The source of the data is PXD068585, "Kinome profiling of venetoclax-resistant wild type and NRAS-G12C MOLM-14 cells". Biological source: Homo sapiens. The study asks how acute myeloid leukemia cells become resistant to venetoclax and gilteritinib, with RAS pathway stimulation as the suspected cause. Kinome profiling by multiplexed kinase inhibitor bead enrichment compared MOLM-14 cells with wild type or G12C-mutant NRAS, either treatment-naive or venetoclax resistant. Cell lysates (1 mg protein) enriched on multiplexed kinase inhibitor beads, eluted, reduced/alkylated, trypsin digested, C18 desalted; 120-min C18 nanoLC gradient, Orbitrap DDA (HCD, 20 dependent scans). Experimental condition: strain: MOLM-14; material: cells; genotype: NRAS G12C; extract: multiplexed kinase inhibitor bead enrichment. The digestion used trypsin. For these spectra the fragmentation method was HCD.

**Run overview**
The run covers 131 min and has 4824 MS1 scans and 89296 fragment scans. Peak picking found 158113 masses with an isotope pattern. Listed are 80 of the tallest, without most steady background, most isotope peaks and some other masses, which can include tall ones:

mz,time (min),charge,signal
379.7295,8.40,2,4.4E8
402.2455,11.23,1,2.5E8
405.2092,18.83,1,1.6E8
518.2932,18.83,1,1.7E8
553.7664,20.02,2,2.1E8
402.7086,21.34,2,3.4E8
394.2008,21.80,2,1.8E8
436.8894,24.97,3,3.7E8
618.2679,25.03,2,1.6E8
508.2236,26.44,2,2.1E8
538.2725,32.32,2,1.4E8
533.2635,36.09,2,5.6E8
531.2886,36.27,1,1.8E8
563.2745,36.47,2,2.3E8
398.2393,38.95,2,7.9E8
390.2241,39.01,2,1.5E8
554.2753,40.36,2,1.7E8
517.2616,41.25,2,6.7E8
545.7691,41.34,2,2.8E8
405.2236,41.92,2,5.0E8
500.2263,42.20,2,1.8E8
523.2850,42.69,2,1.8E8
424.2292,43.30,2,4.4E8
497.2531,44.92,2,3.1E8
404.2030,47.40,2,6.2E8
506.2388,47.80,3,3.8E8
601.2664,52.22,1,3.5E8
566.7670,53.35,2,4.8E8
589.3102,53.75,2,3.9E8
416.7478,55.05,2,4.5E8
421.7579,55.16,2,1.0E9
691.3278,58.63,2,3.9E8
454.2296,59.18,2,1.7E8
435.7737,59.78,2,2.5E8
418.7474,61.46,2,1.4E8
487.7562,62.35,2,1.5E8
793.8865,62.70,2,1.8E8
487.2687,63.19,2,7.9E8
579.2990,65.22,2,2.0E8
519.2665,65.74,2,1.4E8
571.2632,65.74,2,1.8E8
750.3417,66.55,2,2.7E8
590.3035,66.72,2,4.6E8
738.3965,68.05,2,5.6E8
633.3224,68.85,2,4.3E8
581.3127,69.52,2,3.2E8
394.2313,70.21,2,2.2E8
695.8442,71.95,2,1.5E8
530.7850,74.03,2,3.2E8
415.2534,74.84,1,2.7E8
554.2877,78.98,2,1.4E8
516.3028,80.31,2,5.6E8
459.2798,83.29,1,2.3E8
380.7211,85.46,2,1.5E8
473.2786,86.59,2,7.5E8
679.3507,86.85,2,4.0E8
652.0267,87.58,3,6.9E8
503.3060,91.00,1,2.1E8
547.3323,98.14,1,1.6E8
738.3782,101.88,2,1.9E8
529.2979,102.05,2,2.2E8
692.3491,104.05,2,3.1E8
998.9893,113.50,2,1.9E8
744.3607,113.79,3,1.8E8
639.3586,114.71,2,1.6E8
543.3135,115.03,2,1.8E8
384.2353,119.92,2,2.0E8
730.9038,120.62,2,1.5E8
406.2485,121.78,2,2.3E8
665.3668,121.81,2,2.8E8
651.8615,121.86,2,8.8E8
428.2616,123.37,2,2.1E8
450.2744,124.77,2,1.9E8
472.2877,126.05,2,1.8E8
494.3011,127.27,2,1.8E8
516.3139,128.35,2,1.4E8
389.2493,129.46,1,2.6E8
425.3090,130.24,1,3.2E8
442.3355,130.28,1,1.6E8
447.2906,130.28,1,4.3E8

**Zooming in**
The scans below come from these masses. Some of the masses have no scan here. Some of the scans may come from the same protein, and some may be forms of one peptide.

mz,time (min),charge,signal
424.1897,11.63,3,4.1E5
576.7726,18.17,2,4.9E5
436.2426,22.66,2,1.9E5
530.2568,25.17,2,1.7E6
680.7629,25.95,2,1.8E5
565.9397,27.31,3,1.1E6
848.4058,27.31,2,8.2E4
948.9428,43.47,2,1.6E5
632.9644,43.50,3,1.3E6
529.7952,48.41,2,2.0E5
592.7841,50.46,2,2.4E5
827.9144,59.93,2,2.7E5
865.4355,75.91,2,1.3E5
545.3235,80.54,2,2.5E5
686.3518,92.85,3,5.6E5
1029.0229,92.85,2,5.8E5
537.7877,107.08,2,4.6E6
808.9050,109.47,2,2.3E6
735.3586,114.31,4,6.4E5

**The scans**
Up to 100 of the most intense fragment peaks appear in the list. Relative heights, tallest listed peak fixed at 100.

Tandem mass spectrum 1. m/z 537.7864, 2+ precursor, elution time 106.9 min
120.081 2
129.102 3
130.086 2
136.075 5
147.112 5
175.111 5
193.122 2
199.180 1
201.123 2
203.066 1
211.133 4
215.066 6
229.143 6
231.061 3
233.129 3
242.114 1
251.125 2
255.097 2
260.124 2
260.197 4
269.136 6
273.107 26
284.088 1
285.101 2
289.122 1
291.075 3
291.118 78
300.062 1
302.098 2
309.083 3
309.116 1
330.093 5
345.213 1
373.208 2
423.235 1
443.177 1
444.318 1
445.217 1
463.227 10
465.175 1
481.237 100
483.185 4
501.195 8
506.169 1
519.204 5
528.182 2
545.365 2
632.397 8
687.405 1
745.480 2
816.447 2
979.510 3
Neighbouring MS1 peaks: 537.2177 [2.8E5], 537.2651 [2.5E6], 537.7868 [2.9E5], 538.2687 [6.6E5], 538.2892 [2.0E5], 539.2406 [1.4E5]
Labelled peaks:
ion	m/z
y1-H2O	129.10
y1-NH3	130.09
y1	147.11
b2	215.07
y2	260.20
a3	302.10
b3	330.09
b4	443.18
y4	444.32
y5	545.37
y6	632.40
y7	745.48
Best candidate: (+42.01)-GDDLSTAILK [tentative]
From: Transitional endoplasmic reticulum ATPase (VCP, P55072), if the peptide is right

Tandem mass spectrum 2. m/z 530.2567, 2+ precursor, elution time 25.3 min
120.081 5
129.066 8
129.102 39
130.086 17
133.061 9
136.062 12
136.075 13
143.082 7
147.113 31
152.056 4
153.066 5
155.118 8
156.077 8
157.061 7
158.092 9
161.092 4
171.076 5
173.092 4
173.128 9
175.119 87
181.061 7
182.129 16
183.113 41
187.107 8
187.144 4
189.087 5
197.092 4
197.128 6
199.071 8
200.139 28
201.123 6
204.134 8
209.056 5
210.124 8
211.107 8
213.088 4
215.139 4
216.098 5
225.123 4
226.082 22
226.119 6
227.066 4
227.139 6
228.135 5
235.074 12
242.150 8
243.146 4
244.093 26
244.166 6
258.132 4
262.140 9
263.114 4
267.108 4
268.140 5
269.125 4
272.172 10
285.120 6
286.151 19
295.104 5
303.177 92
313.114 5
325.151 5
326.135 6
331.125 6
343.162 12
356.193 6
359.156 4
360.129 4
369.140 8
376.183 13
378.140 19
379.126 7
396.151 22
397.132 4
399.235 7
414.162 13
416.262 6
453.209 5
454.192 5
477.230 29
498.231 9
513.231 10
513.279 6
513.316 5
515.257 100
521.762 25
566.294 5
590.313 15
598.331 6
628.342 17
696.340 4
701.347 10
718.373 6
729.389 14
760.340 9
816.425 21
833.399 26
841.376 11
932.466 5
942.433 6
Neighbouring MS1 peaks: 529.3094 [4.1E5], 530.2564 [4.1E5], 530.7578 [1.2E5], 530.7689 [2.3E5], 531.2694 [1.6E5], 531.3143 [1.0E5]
Labelled peaks:
ion	m/z
y1-NH3	158.09
y1	175.12
a2	216.10
b2-H2O	226.08
b2-NH3	227.07
b2	244.09
y4++	258.13
y2-NH3	286.15
y2	303.18
b3-H2O	313.11
b3	331.13
y6-H2O++	356.19
b4-H2O	414.16
y4-NH3	498.23
y4	515.26
y5	628.34
y6	729.39
y7	816.43
Best candidate: ENSTIPDQR [confident]
From: MAP/microtubule affinity-regulating kinase 3 (MARK3, P27448)
Probable second peptide in the scan: QVDQLTNDK/2 at m/z 530.77, with y1 147.11, b2 228.14, y2 262.14, b3 343.16, y3 376.18, y4 477.23, y5 590.31, y6 718.37, y7 833.40, y8 932.47

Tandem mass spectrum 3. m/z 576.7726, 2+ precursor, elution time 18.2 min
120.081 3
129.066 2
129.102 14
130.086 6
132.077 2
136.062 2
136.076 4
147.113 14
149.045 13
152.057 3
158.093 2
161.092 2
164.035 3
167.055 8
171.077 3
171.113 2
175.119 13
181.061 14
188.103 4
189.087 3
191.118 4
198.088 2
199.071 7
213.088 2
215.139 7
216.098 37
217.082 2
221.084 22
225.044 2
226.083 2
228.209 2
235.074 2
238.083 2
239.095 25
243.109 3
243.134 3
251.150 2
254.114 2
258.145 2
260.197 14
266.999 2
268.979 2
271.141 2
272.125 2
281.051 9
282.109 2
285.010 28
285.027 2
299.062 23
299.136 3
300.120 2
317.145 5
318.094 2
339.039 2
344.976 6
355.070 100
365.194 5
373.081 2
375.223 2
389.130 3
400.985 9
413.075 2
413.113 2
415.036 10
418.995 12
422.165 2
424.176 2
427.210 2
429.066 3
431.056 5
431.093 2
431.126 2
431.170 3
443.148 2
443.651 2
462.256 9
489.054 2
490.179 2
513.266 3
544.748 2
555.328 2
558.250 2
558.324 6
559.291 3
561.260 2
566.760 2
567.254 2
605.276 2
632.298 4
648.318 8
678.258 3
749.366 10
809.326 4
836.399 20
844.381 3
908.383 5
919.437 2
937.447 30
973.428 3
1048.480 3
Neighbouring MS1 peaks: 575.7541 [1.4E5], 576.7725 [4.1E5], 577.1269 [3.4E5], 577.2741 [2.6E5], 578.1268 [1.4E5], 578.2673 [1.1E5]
Labelled peaks:
ion	m/z
y1-H2O	129.10
y1-NH3	130.09
y1	147.11
a2	188.10
b2-H2O	198.09
b2-NH3	199.07
b2	216.10
y2	260.20
b3-H2O	299.14
b3-NH3	300.12
b3	317.15
internal DSD	318.09
y3	375.22
internal ADSD	389.13
y4	462.26
b6-H2O	558.25
y6	648.32
y7	749.37
y8	836.40
y9-H2O	919.44
y9	937.45
y10-NH3	1048.48
Best candidate: SQTSTADSDLK [confident]
From: MAP/microtubule affinity-regulating kinase 3 (MARK3, P27448)

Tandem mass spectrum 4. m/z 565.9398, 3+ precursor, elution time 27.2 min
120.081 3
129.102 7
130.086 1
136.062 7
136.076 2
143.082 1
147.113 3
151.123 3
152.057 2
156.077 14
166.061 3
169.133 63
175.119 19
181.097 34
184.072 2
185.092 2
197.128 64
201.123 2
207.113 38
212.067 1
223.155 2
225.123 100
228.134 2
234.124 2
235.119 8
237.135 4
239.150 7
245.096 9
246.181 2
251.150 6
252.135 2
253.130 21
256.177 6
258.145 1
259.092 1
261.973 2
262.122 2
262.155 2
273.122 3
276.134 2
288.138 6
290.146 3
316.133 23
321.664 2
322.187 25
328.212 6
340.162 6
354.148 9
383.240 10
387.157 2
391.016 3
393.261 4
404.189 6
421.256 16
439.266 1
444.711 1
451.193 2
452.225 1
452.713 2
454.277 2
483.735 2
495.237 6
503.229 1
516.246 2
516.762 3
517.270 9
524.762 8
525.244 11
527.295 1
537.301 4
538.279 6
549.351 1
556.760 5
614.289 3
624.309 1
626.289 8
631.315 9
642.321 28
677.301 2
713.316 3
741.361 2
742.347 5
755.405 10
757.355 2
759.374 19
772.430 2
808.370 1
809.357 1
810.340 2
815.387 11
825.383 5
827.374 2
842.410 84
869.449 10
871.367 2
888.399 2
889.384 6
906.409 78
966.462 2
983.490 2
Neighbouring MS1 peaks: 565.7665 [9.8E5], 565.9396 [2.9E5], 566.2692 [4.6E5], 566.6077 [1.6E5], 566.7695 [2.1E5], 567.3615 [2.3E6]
Labelled peaks:
ion	m/z
b2-NH3++	120.08
y1	156.08
y2-H2O	235.12
b2-NH3	239.15
y2	253.13
b2	256.18
b6++	321.66
y3	340.16
y4-NH3	451.19
b9-NH3++	483.74
y5	525.24
b5	527.30
b6-H2O	624.31
y6	626.29
b6	642.32
y7	713.32
b7	755.41
y8-H2O	809.36
y8-NH3	810.34
b8	869.45
b9-NH3	966.46
b9	983.49
Best candidate: VRPSSDLNNSTGQSPH [confident]
From: MAP/microtubule affinity-regulating kinase 3 (MARK3, P27448)

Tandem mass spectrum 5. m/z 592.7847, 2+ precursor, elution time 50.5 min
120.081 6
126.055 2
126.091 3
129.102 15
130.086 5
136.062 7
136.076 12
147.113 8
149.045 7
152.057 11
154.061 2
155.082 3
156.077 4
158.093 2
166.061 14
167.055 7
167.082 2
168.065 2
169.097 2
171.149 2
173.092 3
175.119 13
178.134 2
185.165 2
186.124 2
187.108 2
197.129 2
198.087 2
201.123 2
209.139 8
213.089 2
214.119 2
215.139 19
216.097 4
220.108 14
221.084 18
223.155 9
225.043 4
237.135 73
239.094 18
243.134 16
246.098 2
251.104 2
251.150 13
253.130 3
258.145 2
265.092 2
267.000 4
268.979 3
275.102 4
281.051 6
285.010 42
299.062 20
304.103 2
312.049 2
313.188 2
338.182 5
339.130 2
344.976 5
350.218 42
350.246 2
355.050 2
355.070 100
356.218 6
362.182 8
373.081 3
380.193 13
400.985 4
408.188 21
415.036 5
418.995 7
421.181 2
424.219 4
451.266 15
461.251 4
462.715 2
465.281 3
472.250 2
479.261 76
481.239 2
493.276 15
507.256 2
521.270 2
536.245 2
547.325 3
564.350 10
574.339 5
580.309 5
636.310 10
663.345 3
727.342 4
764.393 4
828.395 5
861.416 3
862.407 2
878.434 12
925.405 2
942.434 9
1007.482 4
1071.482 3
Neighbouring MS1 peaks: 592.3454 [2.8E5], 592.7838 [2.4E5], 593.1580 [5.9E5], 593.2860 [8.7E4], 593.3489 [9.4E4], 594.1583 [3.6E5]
Labelled peaks:
ion	m/z
Y immonium	136.08
y1-NH3	158.09
y1	175.12
a2	215.14
b2	243.13
y2	338.18
y3	451.27
y7-H2O++	462.72
y8++	536.25
y4	580.31
y5-CH4SO	663.35
y5	727.34
y6-CH4SO	764.39
y6	828.40
y7-CH4SO	878.43
y7-NH3	925.41
y7	942.43
y8-CH4SO	1007.48
y8	1071.48
Best candidate: LENTM(+15.99)ELYR [fairly confident]
From: Inositol hexakisphosphate and diphosphoinositol-pentakisphosphate kinase 2 (PPIP5K2, O43314)

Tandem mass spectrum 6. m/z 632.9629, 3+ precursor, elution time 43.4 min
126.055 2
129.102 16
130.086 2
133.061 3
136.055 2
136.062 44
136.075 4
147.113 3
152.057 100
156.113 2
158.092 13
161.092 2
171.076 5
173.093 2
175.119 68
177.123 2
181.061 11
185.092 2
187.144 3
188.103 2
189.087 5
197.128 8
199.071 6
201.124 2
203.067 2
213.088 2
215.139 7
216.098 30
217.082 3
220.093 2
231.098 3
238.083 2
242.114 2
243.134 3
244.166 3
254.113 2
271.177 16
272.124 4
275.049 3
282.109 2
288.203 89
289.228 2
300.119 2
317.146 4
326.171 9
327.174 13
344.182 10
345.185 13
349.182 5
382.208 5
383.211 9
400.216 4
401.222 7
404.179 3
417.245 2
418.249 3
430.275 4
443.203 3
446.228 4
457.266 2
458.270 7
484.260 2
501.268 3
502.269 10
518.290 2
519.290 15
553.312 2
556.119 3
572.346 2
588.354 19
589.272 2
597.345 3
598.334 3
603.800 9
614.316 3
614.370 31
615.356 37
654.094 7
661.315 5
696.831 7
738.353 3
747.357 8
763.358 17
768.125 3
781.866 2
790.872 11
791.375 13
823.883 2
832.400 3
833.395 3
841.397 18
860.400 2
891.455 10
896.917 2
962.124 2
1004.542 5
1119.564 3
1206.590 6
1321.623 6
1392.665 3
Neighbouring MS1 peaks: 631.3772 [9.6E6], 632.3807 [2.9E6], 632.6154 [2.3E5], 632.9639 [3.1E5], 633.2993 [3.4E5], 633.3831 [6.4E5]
Against scan 3, the neutral mass is about 744.34 Da heavier. The peaks in common include that scan's b2 and b3. Shifted by that mass: that scan's y1 to 891.46 (y8 here), y2 to 1004.54 (y9 here), y3 to 1119.56 (y10 here), y4 to 1206.59 (y11 here), y6 to 1392.67 (y13 here).
Labelled peaks:
ion	m/z
y1-NH3	158.09
y1	175.12
a2	188.10
b2-NH3	199.07
b2	216.10
b3-NH3	300.12
b3	317.15
y3	349.18
b4	404.18
y8++	446.23
y5	519.29
y11++	603.80
y12++	661.32
y13++	696.83
y14-H2O++	738.35
y14++	747.36
y7	763.36
y15-H2O++	781.87
y15++	790.87
y15++ isotope	791.38
y16-H2O++	832.40
y16++	841.40
y8	891.46
y17-NH3++	896.92
y9	1004.54
y10	1119.56
y11	1206.59
y12	1321.62
y13	1392.67
Best candidate: SQTSTADSDLKEDGISSR [confident]
From: MAP/microtubule affinity-regulating kinase 3 (MARK3, P27448)

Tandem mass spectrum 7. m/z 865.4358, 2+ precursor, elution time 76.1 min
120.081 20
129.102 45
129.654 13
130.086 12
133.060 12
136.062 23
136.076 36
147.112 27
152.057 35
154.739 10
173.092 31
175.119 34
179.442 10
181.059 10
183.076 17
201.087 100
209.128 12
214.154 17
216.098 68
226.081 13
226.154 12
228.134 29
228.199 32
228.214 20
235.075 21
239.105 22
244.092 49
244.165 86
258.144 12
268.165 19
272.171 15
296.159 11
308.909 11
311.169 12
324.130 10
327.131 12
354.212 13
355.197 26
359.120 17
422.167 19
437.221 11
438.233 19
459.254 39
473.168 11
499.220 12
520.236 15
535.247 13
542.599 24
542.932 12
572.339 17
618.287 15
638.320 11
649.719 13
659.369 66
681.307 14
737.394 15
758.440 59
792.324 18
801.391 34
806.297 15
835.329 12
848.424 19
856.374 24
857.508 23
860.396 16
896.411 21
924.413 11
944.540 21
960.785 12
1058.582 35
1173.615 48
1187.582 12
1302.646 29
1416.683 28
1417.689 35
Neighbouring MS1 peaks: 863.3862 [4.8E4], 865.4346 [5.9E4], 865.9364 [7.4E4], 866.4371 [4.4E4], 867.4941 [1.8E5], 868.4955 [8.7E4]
Labelled peaks:
ion	m/z
y1-H2O	129.10
y1-NH3	130.09
y1	147.11
a2	173.09
b2-H2O	183.08
b2	201.09
y2-H2O	226.15
y2	244.17
b3-H2O	296.16
y3-H2O	354.21
y3-NH3	355.20
internal NED	359.12
y4	459.25
y5	572.34
y6	659.37
y7	758.44
y8	857.51
y9	944.54
y10	1058.58
y11	1173.62
y12	1302.65
y13	1416.68
y13 isotope	1417.69
Best candidate: EAINEDNSVVSLSQPK [confident]
From: Transitional endoplasmic reticulum ATPase (VCP, P55072)

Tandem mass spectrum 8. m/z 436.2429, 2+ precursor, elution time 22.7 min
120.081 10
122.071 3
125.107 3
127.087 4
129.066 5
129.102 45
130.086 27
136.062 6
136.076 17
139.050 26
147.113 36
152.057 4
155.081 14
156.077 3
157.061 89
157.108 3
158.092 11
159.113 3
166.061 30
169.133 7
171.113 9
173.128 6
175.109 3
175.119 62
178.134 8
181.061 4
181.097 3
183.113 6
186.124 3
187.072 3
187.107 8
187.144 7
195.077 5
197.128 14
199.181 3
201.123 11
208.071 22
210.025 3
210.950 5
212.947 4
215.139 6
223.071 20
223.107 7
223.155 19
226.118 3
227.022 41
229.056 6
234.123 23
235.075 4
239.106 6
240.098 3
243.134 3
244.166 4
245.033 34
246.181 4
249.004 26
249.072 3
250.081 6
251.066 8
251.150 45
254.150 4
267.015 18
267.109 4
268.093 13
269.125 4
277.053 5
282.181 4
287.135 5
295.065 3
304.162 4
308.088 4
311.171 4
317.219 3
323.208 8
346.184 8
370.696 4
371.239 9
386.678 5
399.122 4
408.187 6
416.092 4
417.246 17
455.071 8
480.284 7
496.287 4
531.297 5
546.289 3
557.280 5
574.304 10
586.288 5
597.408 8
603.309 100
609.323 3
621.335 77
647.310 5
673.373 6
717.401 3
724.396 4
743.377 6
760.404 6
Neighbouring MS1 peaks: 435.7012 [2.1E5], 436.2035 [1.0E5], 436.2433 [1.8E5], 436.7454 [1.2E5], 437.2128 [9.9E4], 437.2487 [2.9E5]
Labelled peaks: nothing assigned
Best candidate: unassigned

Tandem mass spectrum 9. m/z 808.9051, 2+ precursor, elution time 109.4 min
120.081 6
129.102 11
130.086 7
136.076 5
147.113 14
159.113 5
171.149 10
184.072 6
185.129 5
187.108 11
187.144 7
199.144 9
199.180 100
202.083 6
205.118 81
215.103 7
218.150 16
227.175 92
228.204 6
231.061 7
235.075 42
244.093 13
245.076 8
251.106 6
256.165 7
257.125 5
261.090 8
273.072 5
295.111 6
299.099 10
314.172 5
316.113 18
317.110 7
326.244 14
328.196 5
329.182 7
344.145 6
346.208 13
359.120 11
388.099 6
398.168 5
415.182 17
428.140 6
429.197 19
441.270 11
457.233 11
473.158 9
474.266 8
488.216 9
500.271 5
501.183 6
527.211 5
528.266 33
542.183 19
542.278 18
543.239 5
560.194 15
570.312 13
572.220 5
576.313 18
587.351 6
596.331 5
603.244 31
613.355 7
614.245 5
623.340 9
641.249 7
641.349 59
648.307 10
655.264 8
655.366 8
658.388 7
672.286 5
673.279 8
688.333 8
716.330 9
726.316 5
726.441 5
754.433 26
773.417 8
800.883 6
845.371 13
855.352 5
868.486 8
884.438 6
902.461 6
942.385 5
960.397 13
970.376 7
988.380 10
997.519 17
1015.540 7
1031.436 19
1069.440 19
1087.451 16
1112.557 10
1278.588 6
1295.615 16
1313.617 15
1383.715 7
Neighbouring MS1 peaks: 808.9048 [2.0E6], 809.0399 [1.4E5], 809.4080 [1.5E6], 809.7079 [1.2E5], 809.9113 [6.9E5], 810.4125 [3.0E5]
Labelled peaks:
ion	m/z
y2-H2O	187.11
a2	199.18
y2	205.12
b2	227.18
internal DNS-H2O	299.10
internal EAI	314.17
internal DEA	316.11
internal DNS	317.11
b3	326.24
internal VDE	344.15
internal NED	359.12
internal VDEA	415.18
internal DEAI	429.20
b4	441.27
b5	570.31
a6	613.36
b6-H2O	623.34
b6	641.35
a7	726.44
b7	754.43
b9	997.52
b12-H2O	1295.62
b12	1313.62
Best candidate: LIVDEAINEDNSVVS [confident]
From: Transitional endoplasmic reticulum ATPase (VCP, P55072)

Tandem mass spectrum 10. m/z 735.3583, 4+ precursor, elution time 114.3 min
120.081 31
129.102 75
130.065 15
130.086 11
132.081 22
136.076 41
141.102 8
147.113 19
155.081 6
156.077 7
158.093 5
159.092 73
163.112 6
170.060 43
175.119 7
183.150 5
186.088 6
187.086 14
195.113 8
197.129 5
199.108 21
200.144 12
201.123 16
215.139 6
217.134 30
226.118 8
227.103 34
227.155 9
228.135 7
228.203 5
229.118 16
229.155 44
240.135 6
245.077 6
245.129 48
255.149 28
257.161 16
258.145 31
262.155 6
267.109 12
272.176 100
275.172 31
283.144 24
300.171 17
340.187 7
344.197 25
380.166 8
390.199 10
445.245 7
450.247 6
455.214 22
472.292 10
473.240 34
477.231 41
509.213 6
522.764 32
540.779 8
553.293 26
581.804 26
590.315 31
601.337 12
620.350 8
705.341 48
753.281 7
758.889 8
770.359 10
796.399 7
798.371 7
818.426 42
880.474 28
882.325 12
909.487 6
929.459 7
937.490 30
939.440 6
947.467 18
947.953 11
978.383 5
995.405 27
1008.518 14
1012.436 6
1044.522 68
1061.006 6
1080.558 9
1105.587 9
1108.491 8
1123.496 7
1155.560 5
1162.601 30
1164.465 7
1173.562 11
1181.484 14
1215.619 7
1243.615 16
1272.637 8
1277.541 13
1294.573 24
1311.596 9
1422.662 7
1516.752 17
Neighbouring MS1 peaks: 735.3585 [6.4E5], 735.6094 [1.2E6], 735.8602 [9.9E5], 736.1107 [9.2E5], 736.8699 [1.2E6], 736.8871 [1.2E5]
Labelled peaks:
ion	m/z
F immonium	120.08
y1-H2O	129.10
y1-NH3	130.09
y1	147.11
internal NA-CO	158.09
W immonium	159.09
internal NA	186.09
internal EP-CO	199.11
internal IS	201.12
internal PF-CO	217.13
internal EP	227.10
internal IN	228.14
internal VE	229.12
internal ED	245.08
internal PF	245.13
y2-H2O	257.16
y2-NH3	258.15
internal HE	267.11
a2	272.18
y2	275.17
b2	300.17
internal PEL	340.19
internal PFV	344.20
internal NAGH	380.17
y3	390.20
internal VEPE	455.21
internal KPFV	472.29
internal PFVE	473.24
y4	477.23
y9++	522.76
y5	590.32
y6	705.34
y7	818.43
y8-H2O	929.46
b16-NH3++	939.44
y8	947.47
b16++	947.95
y9	1044.52
b18++	1061.01
y10-H2O	1155.56
b10-NH3	1164.47
y10	1173.56
b10	1181.48
y11	1272.64
b11-NH3	1277.54
b11	1294.57
b12	1422.66
y13	1516.75
Best candidate: WINAGHEEDELKPFVEPELDISDQK [confident]
From: MAP/microtubule affinity-regulating kinase 3 (MARK3, P27448)

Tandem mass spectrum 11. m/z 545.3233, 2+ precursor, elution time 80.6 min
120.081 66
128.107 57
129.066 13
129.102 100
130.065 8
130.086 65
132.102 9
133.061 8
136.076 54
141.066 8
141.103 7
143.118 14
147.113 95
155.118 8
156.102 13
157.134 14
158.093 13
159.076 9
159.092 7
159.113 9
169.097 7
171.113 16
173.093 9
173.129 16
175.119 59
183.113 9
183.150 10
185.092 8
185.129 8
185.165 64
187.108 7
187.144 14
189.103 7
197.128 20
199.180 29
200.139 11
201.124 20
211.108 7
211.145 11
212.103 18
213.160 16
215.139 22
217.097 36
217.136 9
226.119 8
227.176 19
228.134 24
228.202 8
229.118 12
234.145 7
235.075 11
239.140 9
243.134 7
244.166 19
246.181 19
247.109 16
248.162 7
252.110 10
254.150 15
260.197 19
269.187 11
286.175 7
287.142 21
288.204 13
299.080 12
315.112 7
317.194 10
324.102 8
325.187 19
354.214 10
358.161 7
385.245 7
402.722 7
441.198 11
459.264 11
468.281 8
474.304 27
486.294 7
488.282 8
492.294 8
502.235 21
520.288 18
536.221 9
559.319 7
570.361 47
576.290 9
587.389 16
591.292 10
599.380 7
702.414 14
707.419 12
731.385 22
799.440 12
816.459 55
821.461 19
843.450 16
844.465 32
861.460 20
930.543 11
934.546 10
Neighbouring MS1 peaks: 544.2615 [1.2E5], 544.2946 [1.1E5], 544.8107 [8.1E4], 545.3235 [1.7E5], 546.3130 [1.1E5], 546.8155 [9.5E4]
Labelled peaks:
ion	m/z
a1	128.11
y1-H2O	129.10
y1-NH3	130.09
y1	147.11
b1	156.10
y2	246.18
b2	269.19
internal PNI	325.19
y6++	354.21
y7-NH3++	402.72
y8-NH3++	459.26
a4	492.29
b4	520.29
y5	570.36
y6	707.42
b6	731.39
y7	821.46
b7	844.47
y8	934.55
Best candidate: (+42.01)-ILNHPNIVK [fairly confident]
From: MAP/microtubule affinity-regulating kinase 3 (MARK3, P27448) (or a close relative)

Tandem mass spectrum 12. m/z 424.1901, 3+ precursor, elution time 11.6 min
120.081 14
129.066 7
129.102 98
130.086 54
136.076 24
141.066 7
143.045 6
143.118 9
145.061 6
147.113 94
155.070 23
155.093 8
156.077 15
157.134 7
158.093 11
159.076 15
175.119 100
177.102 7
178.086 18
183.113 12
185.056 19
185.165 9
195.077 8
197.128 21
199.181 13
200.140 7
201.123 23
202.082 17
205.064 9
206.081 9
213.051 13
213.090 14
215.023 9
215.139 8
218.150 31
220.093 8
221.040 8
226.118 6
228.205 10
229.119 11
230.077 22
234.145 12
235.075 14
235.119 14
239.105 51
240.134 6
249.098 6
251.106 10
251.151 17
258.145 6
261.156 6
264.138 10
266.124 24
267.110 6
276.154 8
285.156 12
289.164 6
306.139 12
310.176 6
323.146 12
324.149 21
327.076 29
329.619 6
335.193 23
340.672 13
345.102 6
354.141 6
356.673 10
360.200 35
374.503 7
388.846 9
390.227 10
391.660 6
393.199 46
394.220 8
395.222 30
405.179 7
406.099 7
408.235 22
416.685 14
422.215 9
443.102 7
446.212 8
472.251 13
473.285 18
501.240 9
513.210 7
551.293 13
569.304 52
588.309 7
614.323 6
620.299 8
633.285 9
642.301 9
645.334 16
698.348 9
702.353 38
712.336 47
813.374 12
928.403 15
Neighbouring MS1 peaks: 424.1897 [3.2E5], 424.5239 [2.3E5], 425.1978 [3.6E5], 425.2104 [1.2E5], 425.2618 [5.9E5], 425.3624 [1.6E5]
Labelled peaks:
ion	m/z
y1-H2O	129.10
y1-NH3	130.09
y1	147.11
a2	201.12
b2	229.12
y2	234.15
y5-H2O++	276.15
y5++	285.16
y3	335.19
y6-H2O++	340.67
internal DND	345.10
y4	472.25
y9-NH3++	513.21
y5-H2O	551.29
y5	569.30
y6	698.35
y7	813.37
y8	928.40
Best candidate: IDNDDEPHTSK [confident]
From: Inositol hexakisphosphate and diphosphoinositol-pentakisphosphate kinase 2 (PPIP5K2, O43314)

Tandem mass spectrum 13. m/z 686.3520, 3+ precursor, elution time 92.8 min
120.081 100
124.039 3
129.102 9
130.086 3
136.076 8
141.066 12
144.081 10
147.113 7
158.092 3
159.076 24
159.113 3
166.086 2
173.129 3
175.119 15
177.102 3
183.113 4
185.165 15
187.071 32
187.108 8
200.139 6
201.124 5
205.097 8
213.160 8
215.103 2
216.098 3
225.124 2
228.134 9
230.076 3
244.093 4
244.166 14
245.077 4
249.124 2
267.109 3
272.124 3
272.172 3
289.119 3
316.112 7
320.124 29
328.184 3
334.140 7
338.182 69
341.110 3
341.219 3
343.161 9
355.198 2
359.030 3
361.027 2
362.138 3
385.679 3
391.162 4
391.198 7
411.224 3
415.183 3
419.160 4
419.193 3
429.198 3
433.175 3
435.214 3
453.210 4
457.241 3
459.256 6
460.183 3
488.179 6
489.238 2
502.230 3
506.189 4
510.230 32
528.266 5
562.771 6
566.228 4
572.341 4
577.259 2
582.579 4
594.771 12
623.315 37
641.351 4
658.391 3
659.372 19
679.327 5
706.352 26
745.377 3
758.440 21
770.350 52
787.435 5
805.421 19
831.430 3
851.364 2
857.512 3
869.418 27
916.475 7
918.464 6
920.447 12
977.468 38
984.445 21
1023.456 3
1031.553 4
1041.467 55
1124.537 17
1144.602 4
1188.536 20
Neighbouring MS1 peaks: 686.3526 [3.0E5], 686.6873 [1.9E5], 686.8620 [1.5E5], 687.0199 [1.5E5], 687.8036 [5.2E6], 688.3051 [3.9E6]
Against scan 7, the neutral mass is about 327.18 Da heavier. The peaks in common include scan 7's y1, y2, y4, y5, y6, y7 and y8. Shifted by that mass: that scan's b2 to 528.27 (b5 here).
Labelled peaks:
ion	m/z
y1-H2O	129.10
y1-NH3	130.09
y1	147.11
a2	185.17
b2	213.16
y2	244.17
b3	328.18
y3-NH3	355.20
y4	459.26
b5	528.27
y5	572.34
b6	641.35
y6	659.37
y7	758.44
y8	857.51
Best candidate: IVDEAINEDNSVVSLSQPK [fairly confident]
From: Transitional endoplasmic reticulum ATPase (VCP, P55072)

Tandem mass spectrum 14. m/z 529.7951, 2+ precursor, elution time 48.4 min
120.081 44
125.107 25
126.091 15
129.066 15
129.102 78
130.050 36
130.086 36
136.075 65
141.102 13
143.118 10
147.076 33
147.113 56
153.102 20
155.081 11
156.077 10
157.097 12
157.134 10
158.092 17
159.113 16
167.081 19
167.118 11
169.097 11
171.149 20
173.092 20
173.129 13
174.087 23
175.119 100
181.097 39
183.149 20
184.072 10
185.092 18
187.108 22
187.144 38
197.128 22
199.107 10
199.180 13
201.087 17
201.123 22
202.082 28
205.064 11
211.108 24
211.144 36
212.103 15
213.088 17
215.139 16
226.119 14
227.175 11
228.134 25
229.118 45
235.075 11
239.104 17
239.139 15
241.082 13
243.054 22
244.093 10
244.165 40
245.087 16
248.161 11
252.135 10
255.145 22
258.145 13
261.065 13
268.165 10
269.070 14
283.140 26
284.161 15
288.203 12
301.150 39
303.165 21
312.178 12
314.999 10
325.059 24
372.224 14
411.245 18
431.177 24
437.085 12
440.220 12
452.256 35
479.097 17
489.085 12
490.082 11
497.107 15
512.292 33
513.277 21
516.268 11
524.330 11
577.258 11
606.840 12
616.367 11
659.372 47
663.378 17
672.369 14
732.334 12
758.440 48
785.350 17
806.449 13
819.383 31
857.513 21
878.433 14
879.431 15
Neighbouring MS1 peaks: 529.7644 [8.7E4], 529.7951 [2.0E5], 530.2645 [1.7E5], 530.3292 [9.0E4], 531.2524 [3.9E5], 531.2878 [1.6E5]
Compared with scan 7, this peptide measures about 671.28 Da lighter. The peaks in common include scan 7's y1, y2, y6, y7 and y8.
Labelled peaks:
ion	m/z
y1-H2O	129.10
y1-NH3	130.09
y1	147.11
a2	174.09
b2-H2O	184.07
b2	202.08
y2	244.17
b3-H2O	283.14
b3	301.15
y3	372.22
y6	659.37
y7	758.44
y8	857.51
Best candidate: NSVVSLSQPK [confident]
From: Transitional endoplasmic reticulum ATPase (VCP, P55072)

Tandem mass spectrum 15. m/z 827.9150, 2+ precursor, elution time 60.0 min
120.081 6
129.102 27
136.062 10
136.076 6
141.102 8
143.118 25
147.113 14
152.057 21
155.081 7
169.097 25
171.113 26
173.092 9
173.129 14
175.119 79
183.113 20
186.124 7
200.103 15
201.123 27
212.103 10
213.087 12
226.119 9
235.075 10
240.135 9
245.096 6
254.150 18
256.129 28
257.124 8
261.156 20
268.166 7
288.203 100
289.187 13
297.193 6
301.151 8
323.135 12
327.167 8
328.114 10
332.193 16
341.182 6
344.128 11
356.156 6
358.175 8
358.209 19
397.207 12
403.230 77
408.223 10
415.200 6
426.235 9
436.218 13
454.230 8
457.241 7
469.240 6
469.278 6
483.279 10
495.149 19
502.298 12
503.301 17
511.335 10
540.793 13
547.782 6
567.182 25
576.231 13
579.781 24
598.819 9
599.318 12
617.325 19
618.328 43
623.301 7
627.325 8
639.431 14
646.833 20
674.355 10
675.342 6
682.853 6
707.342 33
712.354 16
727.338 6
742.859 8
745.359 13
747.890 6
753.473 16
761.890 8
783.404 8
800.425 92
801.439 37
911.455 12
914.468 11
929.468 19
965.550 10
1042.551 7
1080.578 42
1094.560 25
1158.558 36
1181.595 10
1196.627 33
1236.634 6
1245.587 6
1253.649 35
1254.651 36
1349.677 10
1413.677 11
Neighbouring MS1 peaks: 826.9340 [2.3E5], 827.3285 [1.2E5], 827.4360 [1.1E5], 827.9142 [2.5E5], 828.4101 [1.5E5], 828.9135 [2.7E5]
Labelled peaks:
ion	m/z
y1-H2O	129.10
a2	143.12
y1	147.11
b2	171.11
y2	261.16
y3-NH3	341.18
y3	358.21
y11-CH4SO++	547.78
y11++	579.78
y12++	623.30
y14-CH4SO++	675.34
y14++	707.34
y7-NH3	727.34
y15++	742.86
y9	914.47
y11-CH4SO	1094.56
y11	1158.56
y12-CH4SO	1181.60
y12	1245.59
y14-CH4SO	1349.68
y14	1413.68
Best candidate: GIAPASPM(+15.99)LGNASNPNK [confident]
From: MAP/microtubule affinity-regulating kinase 3 (MARK3, P27448)
Probable second peptide in the scan: VTAQGPGLEPSGNIANK/2 at m/z 826.93, with b2 201.12, y3 332.19, b5 457.24, y8 800.43, y9 929.47, y10 1042.55, y12 1196.63, y13 1253.65

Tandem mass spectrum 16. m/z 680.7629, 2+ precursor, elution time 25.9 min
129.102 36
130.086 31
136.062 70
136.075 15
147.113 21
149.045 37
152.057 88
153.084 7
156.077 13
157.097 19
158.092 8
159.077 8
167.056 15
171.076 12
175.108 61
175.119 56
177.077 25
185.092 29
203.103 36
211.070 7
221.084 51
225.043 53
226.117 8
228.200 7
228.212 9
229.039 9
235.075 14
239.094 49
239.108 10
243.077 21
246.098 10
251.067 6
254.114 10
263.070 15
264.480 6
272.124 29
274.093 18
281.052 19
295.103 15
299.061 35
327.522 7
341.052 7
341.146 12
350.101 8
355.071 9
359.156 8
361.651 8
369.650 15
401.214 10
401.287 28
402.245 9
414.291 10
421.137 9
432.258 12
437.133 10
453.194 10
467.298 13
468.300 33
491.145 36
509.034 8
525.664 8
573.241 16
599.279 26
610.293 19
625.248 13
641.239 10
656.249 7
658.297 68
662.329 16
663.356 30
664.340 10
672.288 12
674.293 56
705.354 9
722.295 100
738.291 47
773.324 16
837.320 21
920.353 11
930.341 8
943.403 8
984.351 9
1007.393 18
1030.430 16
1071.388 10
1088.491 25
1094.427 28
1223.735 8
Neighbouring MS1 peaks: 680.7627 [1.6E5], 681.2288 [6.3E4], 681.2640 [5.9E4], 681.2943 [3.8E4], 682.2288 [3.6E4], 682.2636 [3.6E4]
Labelled peaks:
ion	m/z
y1-NH3	158.09
a2	175.11
y1	175.12
b2-H2O	185.09
b2	203.10
b3-H2O	272.12
internal SM(+15.99)D	350.10
b4-H2O	359.16
y6++	361.65
internal SSM(+15.99)D	437.13
y3	453.19
y5	625.25
y6-CH4SO	658.30
y6	722.30
y7-CH4SO	773.32
y7	837.32
y8-CH4SO	920.35
y8	984.35
y9-CH4SO	1007.39
y9	1071.39
y10-CH4SO	1094.43
Best candidate: TTSSM(+15.99)DPGDM(+15.99)MR [tentative]; alternatively TTSSM(+15.99)DPGDMM(+15.99)R [tentative]
Same sequence; the site is what is uncertain.
From: MAP/microtubule affinity-regulating kinase 3 (MARK3, P27448)

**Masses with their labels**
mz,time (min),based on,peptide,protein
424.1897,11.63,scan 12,IDNDDEPHTSK,PPIP5K2
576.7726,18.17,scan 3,SQTSTADSDLK,MARK3
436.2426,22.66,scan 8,unknown,-
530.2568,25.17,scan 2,ENSTIPDQR,MARK3
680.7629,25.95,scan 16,TTSSM(+15.99)DPGDM(+15.99)MR (site uncertain),MARK3
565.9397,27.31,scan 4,VRPSSDLNNSTGQSPH,MARK3
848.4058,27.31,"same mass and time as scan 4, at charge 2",VRPSSDLNNSTGQSPH,MARK3
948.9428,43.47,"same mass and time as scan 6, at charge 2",SQTSTADSDLKEDGISSR,MARK3
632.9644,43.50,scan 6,SQTSTADSDLKEDGISSR,MARK3
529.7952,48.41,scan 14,NSVVSLSQPK,VCP
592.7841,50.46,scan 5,LENTM(+15.99)ELYR,PPIP5K2
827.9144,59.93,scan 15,GIAPASPM(+15.99)LGNASNPNK,MARK3
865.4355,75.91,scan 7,EAINEDNSVVSLSQPK,VCP
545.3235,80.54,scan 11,(+42.01)-ILNHPNIVK,MARK3 (or a close relative)
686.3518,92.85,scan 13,IVDEAINEDNSVVSLSQPK,VCP
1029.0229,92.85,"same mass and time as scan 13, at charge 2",IVDEAINEDNSVVSLSQPK,VCP
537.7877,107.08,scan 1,(+42.01)-GDDLSTAILK (only a guess),"VCP, if the peptide is right"
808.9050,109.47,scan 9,LIVDEAINEDNSVVS,VCP
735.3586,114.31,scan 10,WINAGHEEDELKPFVEPELDISDQK,MARK3

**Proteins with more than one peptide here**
- Scans 2, 3, 4, 6, 10, 11, 15 and 16: 8 peptides of MAP/microtubule affinity-regulating kinase 3 (MARK3, P27448). These scans cover residues 109-117, 306-330, 387-402, 436-453, 464-480, 527-535 and 666-677 of its 753 residues. 1 of the peptides could also come from a close relative.
- Scans 5 and 12: 2 peptides of Inositol hexakisphosphate and diphosphoinositol-pentakisphosphate kinase 2 (PPIP5K2, O43314). These scans cover residues 742-750 and 927-937 of its 1243 residues.
- Scans 7, 9, 13 and 14: 4 peptides of Transitional endoplasmic reticulum ATPase (VCP, P55072). These scans cover residues 26-45 of its 806 residues. Scan 1 may belong here too.